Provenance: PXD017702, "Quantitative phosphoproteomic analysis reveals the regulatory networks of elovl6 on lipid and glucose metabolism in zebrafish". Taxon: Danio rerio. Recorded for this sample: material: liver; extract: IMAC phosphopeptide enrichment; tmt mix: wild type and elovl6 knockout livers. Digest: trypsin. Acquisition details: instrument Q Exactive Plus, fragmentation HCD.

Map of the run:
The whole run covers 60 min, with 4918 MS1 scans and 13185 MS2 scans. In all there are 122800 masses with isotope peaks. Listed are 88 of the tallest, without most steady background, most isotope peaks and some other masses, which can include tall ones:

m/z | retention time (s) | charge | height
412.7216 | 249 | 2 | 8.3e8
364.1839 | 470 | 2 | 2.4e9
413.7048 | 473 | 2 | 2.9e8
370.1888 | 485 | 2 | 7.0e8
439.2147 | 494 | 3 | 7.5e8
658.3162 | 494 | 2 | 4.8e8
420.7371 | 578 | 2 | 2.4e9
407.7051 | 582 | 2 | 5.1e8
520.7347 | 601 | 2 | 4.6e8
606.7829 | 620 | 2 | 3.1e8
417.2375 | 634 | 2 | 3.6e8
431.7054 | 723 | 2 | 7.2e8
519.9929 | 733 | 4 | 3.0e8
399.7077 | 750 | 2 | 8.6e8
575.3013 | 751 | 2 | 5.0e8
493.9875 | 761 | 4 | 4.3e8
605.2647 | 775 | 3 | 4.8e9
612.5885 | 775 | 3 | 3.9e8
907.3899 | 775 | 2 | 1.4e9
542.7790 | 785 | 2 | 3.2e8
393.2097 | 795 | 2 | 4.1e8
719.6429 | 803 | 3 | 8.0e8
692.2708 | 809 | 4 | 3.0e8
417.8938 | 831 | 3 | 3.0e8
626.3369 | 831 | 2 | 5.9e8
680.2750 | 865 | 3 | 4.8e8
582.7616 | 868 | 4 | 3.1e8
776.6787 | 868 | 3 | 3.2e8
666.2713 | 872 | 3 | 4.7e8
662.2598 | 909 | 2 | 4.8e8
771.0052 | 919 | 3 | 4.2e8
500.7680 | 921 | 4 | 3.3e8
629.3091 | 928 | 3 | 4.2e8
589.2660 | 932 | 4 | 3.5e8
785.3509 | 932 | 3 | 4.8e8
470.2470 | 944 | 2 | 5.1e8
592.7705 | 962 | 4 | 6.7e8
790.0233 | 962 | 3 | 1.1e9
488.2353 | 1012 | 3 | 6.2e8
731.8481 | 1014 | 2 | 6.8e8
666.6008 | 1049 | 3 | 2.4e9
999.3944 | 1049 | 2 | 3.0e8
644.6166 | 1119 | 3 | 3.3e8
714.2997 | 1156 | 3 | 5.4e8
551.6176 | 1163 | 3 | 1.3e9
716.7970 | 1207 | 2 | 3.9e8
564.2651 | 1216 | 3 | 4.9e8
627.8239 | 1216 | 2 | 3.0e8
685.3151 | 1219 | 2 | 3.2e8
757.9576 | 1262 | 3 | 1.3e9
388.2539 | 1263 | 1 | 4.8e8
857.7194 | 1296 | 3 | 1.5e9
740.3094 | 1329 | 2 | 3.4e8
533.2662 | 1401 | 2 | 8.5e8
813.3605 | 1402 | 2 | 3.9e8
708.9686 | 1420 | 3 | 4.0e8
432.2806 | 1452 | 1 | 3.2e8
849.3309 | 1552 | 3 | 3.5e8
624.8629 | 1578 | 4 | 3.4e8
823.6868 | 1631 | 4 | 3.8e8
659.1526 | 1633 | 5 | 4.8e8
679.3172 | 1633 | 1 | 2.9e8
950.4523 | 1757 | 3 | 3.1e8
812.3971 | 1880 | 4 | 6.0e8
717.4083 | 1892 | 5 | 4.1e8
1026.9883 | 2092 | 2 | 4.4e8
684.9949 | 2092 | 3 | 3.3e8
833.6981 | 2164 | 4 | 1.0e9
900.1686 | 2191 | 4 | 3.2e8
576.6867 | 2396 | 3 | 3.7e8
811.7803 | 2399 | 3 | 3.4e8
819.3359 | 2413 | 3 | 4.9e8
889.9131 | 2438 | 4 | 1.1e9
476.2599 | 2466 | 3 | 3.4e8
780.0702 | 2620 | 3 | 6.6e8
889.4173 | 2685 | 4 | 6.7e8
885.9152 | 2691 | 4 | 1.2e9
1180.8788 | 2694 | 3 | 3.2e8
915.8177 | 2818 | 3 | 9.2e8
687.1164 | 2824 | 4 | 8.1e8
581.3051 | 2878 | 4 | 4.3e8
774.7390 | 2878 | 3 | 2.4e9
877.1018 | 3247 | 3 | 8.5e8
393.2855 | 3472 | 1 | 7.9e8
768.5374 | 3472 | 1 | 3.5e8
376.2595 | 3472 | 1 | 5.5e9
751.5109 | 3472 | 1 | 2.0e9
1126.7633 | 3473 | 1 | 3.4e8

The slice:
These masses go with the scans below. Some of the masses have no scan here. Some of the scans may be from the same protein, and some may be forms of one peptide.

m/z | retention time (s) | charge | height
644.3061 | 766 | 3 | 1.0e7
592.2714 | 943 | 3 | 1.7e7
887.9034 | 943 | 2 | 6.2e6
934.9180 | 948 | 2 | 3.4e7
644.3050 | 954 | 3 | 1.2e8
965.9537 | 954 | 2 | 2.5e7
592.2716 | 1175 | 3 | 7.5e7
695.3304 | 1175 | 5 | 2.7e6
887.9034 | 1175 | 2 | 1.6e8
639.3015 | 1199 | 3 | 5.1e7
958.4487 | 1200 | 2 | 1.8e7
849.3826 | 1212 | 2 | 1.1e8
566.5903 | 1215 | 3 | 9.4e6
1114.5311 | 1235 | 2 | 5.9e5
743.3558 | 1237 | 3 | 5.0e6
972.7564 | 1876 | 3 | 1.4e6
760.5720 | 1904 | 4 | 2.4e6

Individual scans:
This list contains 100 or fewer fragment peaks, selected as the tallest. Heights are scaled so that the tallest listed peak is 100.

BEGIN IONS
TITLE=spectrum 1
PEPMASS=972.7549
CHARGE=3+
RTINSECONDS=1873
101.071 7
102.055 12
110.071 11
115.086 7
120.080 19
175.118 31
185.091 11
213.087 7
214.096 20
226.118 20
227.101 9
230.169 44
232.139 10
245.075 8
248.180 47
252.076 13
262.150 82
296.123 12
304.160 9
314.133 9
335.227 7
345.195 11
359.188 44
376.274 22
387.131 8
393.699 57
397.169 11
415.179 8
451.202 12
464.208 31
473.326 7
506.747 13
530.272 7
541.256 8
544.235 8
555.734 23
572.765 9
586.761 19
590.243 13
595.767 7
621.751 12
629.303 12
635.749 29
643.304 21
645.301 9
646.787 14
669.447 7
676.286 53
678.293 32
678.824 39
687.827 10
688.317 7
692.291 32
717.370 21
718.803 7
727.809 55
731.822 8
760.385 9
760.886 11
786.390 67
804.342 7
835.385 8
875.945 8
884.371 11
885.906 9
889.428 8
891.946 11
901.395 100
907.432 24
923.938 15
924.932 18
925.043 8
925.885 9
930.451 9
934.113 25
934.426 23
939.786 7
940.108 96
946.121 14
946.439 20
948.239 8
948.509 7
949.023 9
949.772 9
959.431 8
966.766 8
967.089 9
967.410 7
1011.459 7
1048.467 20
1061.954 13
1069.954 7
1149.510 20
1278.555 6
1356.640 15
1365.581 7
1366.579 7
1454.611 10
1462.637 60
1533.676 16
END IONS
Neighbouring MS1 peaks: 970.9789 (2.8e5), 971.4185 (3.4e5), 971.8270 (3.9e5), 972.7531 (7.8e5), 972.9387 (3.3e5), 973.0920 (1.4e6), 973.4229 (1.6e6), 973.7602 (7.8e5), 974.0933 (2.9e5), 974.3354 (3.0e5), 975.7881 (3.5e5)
ID: (tmt)-DRTDS(ph)PEC(cam)IAPSETFPQPDSDSR
How sure: 0.99
Matched peaks: 175.118 y1, 262.150 y2, 464.208 y4, 676.286 y6, 804.342 y7, 901.395 y8, 451.202 y8++, 1048.467 y9, 1149.510 y10, 1278.555 y11, 1365.581 y12, 1462.637 y13, 731.822 y13++, 1533.676 y14, 345.195 b1, 717.370 b4, 359.188 b4++, 884.371 b5, 555.734 b7++, 635.749 b8++, 692.291 b9++, 1454.611 b10, 727.809 b10++, 786.390 b5-H3PO4, 393.699 b5-H3PO4++, 506.747 b7-H3PO4++, 586.761 b8-H3PO4++, 643.304 b9-H3PO4++, 1356.640 b10-H3PO4, 678.824 b10-H3PO4++, 718.803 b10-H2O++, 835.385 b13-H3PO4++, 885.906 b14-H3PO4++, 925.885 b14-H2O++, 185.091 PS internal, 213.087 PD internal, 226.118 PQ internal, 227.101 PE internal, 296.123 PSE-H2O internal, 314.133 PSE internal, 387.131 PEC(cam) internal, 415.179 PSET internal, 101.071 immonium Q, 102.055 immonium E, 120.080 immonium F, 230.169 intact tag, 1366.579 y12 iso1

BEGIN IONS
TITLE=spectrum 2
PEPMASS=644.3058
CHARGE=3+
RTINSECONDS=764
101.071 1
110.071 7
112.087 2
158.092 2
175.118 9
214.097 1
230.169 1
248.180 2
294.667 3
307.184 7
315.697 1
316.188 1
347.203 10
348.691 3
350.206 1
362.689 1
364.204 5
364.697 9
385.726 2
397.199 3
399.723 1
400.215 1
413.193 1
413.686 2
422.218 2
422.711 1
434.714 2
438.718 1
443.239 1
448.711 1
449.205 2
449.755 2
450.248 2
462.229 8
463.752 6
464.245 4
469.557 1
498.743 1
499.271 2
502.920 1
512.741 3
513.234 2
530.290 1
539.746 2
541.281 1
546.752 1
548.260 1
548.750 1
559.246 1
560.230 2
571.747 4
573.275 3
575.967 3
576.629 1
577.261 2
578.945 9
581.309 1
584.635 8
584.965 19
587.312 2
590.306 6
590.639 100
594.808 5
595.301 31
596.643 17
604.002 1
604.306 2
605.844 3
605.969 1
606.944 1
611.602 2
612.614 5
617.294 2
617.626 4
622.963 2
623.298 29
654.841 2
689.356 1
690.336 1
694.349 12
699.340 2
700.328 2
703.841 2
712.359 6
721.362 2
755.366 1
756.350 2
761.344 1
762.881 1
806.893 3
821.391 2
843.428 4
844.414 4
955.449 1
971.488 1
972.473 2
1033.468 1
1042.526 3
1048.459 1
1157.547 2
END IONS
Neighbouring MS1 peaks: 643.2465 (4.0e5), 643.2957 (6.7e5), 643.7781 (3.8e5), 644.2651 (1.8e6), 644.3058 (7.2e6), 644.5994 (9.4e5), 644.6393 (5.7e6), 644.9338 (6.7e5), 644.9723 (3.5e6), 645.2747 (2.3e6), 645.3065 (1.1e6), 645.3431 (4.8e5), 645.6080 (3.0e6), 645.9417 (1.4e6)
ID: (tmt)-RTGS(ph)NAQAM(ox)LNDTAR
How sure: 0.75
Next best: (tmt)-RT(ph)GSNAQAM(ox)LNDTAR 0.15
Localization is not certain.
Matched peaks (first sequence): 175.118 y1, 347.203 y3, 462.229 y4, 689.356 y6, 413.193 b5++, 448.711 b6++, 512.741 b7++, 548.260 b8++, 158.092 y1-NH3, 559.246 y5-NH3, 843.428 y8-CH4SO, 971.488 y9-CH4SO, 1042.526 y10-CH4SO, 307.184 b4-H3PO4++, 364.204 b5-H3PO4++, 399.723 b6-H3PO4++, 463.752 b7-H3PO4++, 499.271 b8-H3PO4++, 539.746 b8-NH3++, 101.071 immonium Q, 112.087 immonium R-NH3, 230.169 intact tag

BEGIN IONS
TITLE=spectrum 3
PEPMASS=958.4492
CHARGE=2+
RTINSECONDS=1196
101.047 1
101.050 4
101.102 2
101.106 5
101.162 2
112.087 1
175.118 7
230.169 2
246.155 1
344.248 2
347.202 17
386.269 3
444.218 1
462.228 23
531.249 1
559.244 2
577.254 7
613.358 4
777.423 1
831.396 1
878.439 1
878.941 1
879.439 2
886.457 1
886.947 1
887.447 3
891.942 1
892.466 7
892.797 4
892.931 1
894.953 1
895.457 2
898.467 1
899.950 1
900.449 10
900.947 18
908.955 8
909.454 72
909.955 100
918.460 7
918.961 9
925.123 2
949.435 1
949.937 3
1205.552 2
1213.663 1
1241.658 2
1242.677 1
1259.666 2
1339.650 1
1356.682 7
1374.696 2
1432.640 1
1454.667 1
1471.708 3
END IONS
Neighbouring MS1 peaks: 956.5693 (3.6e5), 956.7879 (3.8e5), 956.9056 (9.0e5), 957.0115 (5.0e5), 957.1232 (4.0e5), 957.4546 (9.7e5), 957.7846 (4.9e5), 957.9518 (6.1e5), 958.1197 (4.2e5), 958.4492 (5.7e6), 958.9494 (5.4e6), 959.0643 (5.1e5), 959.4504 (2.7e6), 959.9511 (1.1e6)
ID: (tmt)-RTGS(ph)NAQAMLN(deam)DTAR
How sure: 0.90
Matched peaks: 175.118 y1, 246.155 y2, 347.202 y3, 462.228 y4, 577.254 y5, 1205.552 y11, 386.269 b1, 1454.667 b11, 444.218 y4-H2O, 559.244 y5-H2O, 1432.640 y14-H3PO4, 613.358 b4-H3PO4, 1241.658 b10-H3PO4, 1356.682 b11-H3PO4, 1471.708 b12-H3PO4, 909.454 precursor-H3PO4++, 949.435 precursor-H2O++, 949.937 precursor-NH3++, 112.087 immonium R-NH3, 230.169 intact tag, 909.955 precursor-H3PO4++ iso1

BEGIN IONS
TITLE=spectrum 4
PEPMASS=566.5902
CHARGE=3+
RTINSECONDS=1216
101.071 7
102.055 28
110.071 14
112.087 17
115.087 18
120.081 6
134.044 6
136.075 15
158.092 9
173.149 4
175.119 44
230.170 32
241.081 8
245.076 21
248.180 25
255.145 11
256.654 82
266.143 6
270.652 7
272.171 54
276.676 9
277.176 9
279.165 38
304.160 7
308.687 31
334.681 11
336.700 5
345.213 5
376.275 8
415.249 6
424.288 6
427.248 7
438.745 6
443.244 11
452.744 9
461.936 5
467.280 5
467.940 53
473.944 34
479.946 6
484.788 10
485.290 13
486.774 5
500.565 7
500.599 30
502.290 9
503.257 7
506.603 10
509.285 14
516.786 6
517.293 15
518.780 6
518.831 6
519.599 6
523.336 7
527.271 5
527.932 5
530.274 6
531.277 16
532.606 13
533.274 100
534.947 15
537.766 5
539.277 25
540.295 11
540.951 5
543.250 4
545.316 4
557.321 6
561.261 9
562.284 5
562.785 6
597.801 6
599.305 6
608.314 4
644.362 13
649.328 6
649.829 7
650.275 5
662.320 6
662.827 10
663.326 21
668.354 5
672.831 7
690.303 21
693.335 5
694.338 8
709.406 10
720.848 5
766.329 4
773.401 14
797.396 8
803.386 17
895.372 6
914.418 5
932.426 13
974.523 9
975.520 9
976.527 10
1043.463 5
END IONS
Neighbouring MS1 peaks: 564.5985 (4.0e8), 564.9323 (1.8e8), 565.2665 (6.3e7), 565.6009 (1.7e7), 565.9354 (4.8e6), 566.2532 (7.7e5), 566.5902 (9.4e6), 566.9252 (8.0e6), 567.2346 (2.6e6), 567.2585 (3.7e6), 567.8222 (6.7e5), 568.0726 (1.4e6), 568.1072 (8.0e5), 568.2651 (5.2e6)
ID: (tmt)-SGS(ph)PQEIEQEER
How sure: 0.80
Next best: (tmt)-S(ph)GSPQEIEQEER 0.10
Localization is not certain.
Matched peaks (first sequence): 175.119 y1, 304.160 y2, 561.261 y4, 690.303 y5, 803.386 y6, 932.426 y7, 766.329 b5, 895.372 b6, 158.092 y1-NH3, 543.250 y4-H2O, 914.418 y7-H2O, 1043.463 y8-NH3, 443.244 b3-H3PO4, 540.295 b4-H3PO4, 668.354 b5-H3PO4, 797.396 b6-H3PO4, 101.071 immonium Q, 102.055 immonium E, 112.087 immonium R-NH3, 230.170 intact tag

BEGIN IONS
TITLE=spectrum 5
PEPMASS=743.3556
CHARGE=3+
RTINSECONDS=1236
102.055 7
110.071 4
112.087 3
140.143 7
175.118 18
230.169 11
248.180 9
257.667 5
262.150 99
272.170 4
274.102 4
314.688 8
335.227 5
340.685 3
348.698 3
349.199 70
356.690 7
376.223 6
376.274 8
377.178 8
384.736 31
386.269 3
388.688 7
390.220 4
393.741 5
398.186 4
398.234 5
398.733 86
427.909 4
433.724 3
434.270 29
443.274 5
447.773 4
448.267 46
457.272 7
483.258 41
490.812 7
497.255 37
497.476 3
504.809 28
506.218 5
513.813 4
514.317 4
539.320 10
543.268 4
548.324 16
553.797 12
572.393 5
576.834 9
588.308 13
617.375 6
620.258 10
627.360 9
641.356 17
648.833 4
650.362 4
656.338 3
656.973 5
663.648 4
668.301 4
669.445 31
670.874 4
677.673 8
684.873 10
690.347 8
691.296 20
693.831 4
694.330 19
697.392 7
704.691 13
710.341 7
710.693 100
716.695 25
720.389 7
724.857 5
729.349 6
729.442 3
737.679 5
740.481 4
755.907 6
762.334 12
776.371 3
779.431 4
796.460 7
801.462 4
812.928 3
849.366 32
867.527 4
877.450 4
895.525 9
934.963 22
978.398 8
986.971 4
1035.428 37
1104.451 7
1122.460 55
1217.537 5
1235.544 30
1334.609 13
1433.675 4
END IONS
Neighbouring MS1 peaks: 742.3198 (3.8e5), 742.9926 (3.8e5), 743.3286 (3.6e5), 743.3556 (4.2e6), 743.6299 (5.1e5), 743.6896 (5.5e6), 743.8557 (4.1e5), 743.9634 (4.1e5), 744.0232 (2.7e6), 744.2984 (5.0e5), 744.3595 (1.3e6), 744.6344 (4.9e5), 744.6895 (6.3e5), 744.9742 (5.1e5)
ID: (tmt)-RQNS(ph)VVLSGESAANEDSR
How sure: 0.99
Matched peaks: 175.118 y1, 262.150 y2, 377.178 y3, 506.218 y4, 620.258 y5, 691.296 y6, 762.334 y7, 849.366 y8, 1035.428 y10, 1122.460 y11, 1235.544 y12, 1334.609 y13, 1433.675 y14, 386.269 b1, 257.667 b2++, 314.688 b3++, 398.186 b4++, 497.255 b6++, 553.797 b7++, 690.347 b10++, 1104.451 y11-H2O, 1217.537 y12-H2O, 697.392 b4-H3PO4, 349.199 b4-H3PO4++, 796.460 b5-H3PO4, 398.733 b5-H3PO4++, 895.525 b6-H3PO4, 448.267 b6-H3PO4++, 504.809 b7-H3PO4++, 548.324 b8-H3PO4++, 588.308 b8-H2O++, 576.834 b9-H3PO4++, 641.356 b10-H3PO4++, 684.873 b11-H3PO4++, 724.857 b11-H2O++, 720.389 b12-H3PO4++, 755.907 b13-H3PO4++, 812.928 b14-H3PO4++, 877.450 b15-H3PO4++, 934.963 b16-H3PO4++, 710.693 precursor-H3PO4+++, 737.679 precursor-NH3+++, 274.102 SGE internal, 102.055 immonium E, 112.087 immonium R-NH3, 230.169 intact tag

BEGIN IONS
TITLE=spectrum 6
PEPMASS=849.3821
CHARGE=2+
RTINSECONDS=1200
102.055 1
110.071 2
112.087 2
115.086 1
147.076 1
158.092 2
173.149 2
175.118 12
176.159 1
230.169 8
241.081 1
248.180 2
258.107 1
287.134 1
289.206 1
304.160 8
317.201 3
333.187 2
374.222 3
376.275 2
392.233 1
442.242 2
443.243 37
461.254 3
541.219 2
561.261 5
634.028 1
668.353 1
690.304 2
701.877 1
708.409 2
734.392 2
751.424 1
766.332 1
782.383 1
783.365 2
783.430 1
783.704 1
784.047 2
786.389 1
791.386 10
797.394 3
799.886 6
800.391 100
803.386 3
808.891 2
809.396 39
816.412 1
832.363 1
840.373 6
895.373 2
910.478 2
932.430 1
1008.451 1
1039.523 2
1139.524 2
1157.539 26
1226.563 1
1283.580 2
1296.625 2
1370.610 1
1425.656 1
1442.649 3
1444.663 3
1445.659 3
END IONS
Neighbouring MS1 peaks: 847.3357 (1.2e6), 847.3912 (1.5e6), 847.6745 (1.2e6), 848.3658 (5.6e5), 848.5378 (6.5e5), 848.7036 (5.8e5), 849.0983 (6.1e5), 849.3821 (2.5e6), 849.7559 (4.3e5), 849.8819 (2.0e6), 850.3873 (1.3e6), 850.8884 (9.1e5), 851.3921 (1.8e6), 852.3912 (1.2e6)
ID: (tmt)-SGS(ph)PQEIEQEER
How sure: 0.99
Matched peaks: 175.118 y1, 304.160 y2, 561.261 y4, 690.304 y5, 803.386 y6, 932.430 y7, 1157.539 y9, 317.201 b1, 374.222 b2, 541.219 b3, 766.332 b5, 895.373 b6, 1008.451 b7, 158.092 y1-NH3, 287.134 y2-NH3, 1139.524 y9-H2O, 1226.563 y10-H3PO4, 1283.580 y11-H3PO4, 443.243 b3-H3PO4, 668.353 b5-H3PO4, 797.394 b6-H3PO4, 910.478 b7-H3PO4, 1039.523 b8-H3PO4, 1296.625 b10-H3PO4, 1425.656 b11-H3PO4, 289.206 a1, 800.391 precursor-H3PO4++, 840.373 precursor-H2O++, 258.107 QE internal, 102.055 immonium E, 112.087 immonium R-NH3, 230.169 intact tag

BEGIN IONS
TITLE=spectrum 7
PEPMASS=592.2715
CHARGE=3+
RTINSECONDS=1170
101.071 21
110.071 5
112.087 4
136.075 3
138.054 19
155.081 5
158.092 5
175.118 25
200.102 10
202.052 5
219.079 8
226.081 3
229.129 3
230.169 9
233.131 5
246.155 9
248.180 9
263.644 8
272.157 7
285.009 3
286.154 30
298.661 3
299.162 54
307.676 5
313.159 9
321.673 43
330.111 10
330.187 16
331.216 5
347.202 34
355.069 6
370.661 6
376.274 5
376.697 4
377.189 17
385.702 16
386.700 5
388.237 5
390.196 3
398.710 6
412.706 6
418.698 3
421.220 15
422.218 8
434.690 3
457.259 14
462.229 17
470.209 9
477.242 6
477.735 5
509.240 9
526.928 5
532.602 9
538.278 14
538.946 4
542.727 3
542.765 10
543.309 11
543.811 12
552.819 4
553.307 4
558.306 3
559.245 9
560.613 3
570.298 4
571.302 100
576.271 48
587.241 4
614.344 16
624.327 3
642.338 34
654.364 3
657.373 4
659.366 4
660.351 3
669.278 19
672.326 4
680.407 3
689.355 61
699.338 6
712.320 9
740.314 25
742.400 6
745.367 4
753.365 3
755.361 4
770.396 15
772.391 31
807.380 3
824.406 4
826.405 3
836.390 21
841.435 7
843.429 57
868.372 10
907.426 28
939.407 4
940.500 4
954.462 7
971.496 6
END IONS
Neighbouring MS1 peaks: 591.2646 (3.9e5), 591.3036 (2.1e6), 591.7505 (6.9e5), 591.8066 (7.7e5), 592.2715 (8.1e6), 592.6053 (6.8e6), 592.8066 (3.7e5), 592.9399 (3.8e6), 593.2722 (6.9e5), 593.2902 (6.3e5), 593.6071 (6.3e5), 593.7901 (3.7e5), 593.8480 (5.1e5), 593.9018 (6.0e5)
Compared with scan 3, this peptide measures about 141.09 Da lighter. The peaks in common include that scan's y1, y2, y3 and y4.
ID: (tmt)-TGS(ph)NAQAM(ox)LNDTAR
How sure: 0.99
Matched peaks: 175.118 y1, 246.155 y2, 347.202 y3, 462.229 y4, 576.271 y5, 689.355 y6, 836.390 y7, 418.698 y7++, 907.426 y8, 331.216 b1, 388.237 b2, 669.278 b4, 740.314 b5, 868.372 b6, 939.407 b7, 158.092 y1-NH3, 229.129 y2-NH3, 559.245 y5-NH3, 672.326 y6-NH3, 772.391 y7-CH4SO, 386.700 y7-CH4SO++, 843.429 y8-CH4SO, 509.240 y9-H2O++, 457.259 b3-H3PO4, 571.302 b4-H3PO4, 642.338 b5-H3PO4, 770.396 b6-H3PO4, 841.435 b7-H3PO4, 712.320 a5, 200.102 AQ internal, 219.079 AM(ox) internal, 101.071 immonium Q, 112.087 immonium R-NH3, 230.169 intact tag

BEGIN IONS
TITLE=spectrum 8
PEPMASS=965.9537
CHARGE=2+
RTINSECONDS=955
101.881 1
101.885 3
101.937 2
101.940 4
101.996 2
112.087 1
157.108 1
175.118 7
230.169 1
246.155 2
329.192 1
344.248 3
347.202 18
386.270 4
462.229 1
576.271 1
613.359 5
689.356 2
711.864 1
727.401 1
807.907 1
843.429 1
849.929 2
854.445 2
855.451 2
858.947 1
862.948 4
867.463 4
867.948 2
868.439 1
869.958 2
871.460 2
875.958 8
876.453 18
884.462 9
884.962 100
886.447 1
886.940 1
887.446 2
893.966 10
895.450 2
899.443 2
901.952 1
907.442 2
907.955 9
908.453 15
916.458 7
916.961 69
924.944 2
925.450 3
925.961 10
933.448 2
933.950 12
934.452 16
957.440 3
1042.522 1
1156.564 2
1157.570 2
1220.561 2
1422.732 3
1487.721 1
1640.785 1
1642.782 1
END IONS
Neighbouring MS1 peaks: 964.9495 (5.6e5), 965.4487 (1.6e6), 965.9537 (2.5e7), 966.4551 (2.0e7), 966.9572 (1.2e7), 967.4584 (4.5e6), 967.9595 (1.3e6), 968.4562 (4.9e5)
Against scan 7, this peptide measures about 156.10 Da heavier. The peaks in common include scan 7's y1, y2, y3, y4, y5 and y6.
ID: (tmt)-RTGS(ph)NAQAM(ox)LNDTAR
How sure: 0.70
Next best: (tmt)-RT(ph)GSNAQAM(ox)LNDTAR 0.25
Localization is not certain.
Matched peaks (first sequence): 175.118 y1, 246.155 y2, 347.202 y3, 462.229 y4, 576.271 y5, 689.356 y6, 1220.561 y11, 386.270 b1, 157.108 y1-H2O, 329.192 y3-H2O, 843.429 y8-CH4SO, 1042.522 y10-CH4SO, 1156.564 y11-CH4SO, 613.359 b4-H3PO4, 727.401 b5-H3PO4, 916.961 precursor-H3PO4++, 933.950 precursor-CH4SO++, 957.440 precursor-NH3++, 112.087 immonium R-NH3, 230.169 intact tag, 934.452 precursor-CH4SO++ iso1, 1157.570 y11-CH4SO iso1

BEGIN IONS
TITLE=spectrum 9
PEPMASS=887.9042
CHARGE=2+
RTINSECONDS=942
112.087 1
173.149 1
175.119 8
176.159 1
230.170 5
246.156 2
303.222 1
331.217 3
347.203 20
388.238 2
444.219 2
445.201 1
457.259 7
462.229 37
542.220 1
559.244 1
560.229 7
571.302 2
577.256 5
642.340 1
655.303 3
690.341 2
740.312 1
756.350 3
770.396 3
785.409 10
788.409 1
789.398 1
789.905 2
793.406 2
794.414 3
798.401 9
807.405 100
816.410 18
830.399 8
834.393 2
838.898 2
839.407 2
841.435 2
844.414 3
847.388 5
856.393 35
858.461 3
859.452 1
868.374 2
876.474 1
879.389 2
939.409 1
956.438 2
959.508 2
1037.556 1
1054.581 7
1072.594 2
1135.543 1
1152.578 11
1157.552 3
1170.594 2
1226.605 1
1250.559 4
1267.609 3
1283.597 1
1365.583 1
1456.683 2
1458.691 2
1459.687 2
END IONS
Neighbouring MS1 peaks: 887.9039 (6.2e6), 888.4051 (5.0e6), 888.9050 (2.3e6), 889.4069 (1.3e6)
The same neutral mass as scan 7, at another charge, but 4 min earlier. Recurring here: scan 7's b2, b5, b6, b7, y1, y2, y3 and y4.
ID: (tmt)-TGS(ph)NAQAM(ox)LNDTAR
How sure: 0.99
Matched peaks: 175.119 y1, 246.156 y2, 347.203 y3, 462.229 y4, 331.217 b1, 388.238 b2, 740.312 b5, 868.374 b6, 939.409 b7, 444.219 y4-H2O, 445.201 y4-NH3, 559.244 y5-NH3, 457.259 b3-H3PO4, 571.302 b4-H3PO4, 642.340 b5-H3PO4, 770.396 b6-H3PO4, 841.435 b7-H3PO4, 303.222 a1, 879.389 precursor-NH3++, 112.087 immonium R-NH3, 230.170 intact tag

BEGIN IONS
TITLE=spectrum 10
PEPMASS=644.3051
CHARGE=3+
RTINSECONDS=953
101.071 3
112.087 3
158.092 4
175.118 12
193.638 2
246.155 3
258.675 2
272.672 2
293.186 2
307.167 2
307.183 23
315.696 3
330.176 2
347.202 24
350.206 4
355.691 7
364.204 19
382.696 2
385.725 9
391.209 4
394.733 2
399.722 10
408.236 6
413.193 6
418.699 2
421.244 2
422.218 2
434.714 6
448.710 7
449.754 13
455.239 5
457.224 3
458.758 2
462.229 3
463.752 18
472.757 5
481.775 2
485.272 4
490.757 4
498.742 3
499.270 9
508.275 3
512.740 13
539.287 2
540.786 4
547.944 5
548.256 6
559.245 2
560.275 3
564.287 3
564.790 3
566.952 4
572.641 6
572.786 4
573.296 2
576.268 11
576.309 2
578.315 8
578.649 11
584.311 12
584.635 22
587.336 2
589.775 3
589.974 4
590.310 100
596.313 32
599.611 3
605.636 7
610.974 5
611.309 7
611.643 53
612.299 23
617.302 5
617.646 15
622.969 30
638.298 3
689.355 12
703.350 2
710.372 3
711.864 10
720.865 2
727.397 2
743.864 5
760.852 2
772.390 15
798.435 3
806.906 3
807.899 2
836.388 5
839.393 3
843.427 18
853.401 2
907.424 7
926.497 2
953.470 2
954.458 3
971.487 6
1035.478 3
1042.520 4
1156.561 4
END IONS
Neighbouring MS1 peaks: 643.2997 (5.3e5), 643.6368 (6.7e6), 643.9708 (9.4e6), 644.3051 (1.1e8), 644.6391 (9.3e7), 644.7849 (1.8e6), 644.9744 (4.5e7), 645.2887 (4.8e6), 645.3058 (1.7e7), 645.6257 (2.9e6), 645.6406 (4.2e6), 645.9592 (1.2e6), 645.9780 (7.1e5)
Compared with scan 9, this peptide measures about 156.10 Da heavier. Shared peaks include scan 9's y1, y2, y3 and y4.
ID: (tmt)-RTGS(ph)NAQAM(ox)LNDTAR
How sure: 0.95
Matched peaks: 175.118 y1, 246.155 y2, 347.202 y3, 462.229 y4, 576.268 y5, 689.355 y6, 836.388 y7, 418.699 y7++, 907.424 y8, 1035.478 y9, 193.638 b1++, 272.672 b3++, 413.193 b5++, 448.710 b6++, 512.740 b7++, 548.256 b8++, 158.092 y1-NH3, 330.176 y3-NH3, 559.245 y5-NH3, 772.390 y7-CH4SO, 843.427 y8-CH4SO, 971.487 y9-CH4SO, 1042.520 y10-CH4SO, 1156.561 y11-CH4SO, 307.183 b4-H3PO4++, 727.397 b5-H3PO4, 364.204 b5-H3PO4++, 798.435 b6-H3PO4, 399.722 b6-H3PO4++, 926.497 b7-H3PO4, 463.752 b7-H3PO4++, 499.270 b8-H3PO4++, 572.786 b9-H3PO4++, 743.864 b12-H3PO4++, 611.643 precursor-H3PO4+++, 622.969 precursor-CH4SO+++, 638.298 precursor-H2O+++, 101.071 immonium Q, 112.087 immonium R-NH3

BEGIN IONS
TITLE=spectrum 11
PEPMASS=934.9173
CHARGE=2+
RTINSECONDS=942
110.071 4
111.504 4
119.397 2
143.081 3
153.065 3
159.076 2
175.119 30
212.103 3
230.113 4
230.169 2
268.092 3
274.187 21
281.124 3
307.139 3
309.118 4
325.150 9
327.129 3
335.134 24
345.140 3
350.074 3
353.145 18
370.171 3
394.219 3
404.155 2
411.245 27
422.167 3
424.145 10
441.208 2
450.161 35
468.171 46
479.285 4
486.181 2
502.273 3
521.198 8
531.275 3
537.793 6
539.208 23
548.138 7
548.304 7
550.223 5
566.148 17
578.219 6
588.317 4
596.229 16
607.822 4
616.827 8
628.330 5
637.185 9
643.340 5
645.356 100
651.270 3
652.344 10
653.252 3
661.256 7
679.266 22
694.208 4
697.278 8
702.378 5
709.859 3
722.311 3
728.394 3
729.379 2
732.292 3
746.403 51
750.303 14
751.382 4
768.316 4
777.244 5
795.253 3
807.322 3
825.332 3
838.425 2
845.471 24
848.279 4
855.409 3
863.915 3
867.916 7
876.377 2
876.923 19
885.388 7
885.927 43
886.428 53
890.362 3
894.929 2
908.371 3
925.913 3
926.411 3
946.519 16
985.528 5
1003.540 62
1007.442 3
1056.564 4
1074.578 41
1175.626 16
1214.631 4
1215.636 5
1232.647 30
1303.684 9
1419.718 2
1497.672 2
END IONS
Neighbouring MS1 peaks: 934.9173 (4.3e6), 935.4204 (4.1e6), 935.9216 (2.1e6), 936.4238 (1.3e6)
ID: unknown

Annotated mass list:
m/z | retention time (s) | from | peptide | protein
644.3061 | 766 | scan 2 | (tmt)-RTGS(ph)NAQAM(ox)LNDTAR (site uncertain) | fxyd3
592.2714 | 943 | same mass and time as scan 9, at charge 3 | (tmt)-TGS(ph)NAQAM(ox)LNDTAR | fxyd3
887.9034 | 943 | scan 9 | (tmt)-TGS(ph)NAQAM(ox)LNDTAR | fxyd3
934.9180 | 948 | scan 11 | unassigned | -
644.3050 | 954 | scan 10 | (tmt)-RTGS(ph)NAQAM(ox)LNDTAR | fxyd3
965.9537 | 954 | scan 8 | (tmt)-RTGS(ph)NAQAM(ox)LNDTAR (site uncertain) | fxyd3
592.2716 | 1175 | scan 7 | (tmt)-TGS(ph)NAQAM(ox)LNDTAR | fxyd3
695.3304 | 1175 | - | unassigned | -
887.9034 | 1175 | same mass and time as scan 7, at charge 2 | (tmt)-TGS(ph)NAQAM(ox)LNDTAR | fxyd3
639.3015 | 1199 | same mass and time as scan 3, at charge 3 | (tmt)-RTGS(ph)NAQAMLN(deam)DTAR | fxyd3
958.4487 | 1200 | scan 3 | (tmt)-RTGS(ph)NAQAMLN(deam)DTAR | fxyd3
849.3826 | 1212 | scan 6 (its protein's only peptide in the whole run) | (tmt)-SGS(ph)PQEIEQEER | riox2 (rests on one peptide)
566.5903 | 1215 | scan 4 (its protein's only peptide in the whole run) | (tmt)-SGS(ph)PQEIEQEER (site uncertain) | riox2 (rests on one peptide)
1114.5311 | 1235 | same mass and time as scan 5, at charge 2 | (tmt)-RQNS(ph)VVLSGESAANEDSR | ogfr
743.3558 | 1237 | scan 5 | (tmt)-RQNS(ph)VVLSGESAANEDSR | ogfr
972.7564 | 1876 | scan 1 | (tmt)-DRTDS(ph)PEC(cam)IAPSETFPQPDSDSR | ogfr
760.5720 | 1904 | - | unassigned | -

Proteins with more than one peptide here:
- Scans 1 and 5: 2 peptides of Opioid growth factor receptor (ogfr, E7EYZ3). These scans cover residues 281-298 and 417-439 of its 464 residues.
- Scans 2, 3, 7, 8, 9 and 10: 2 peptides of Phospholemman isoform X1 (fxyd3, A0AC58HGF2). These scans cover residues 71-85 of its 89 residues.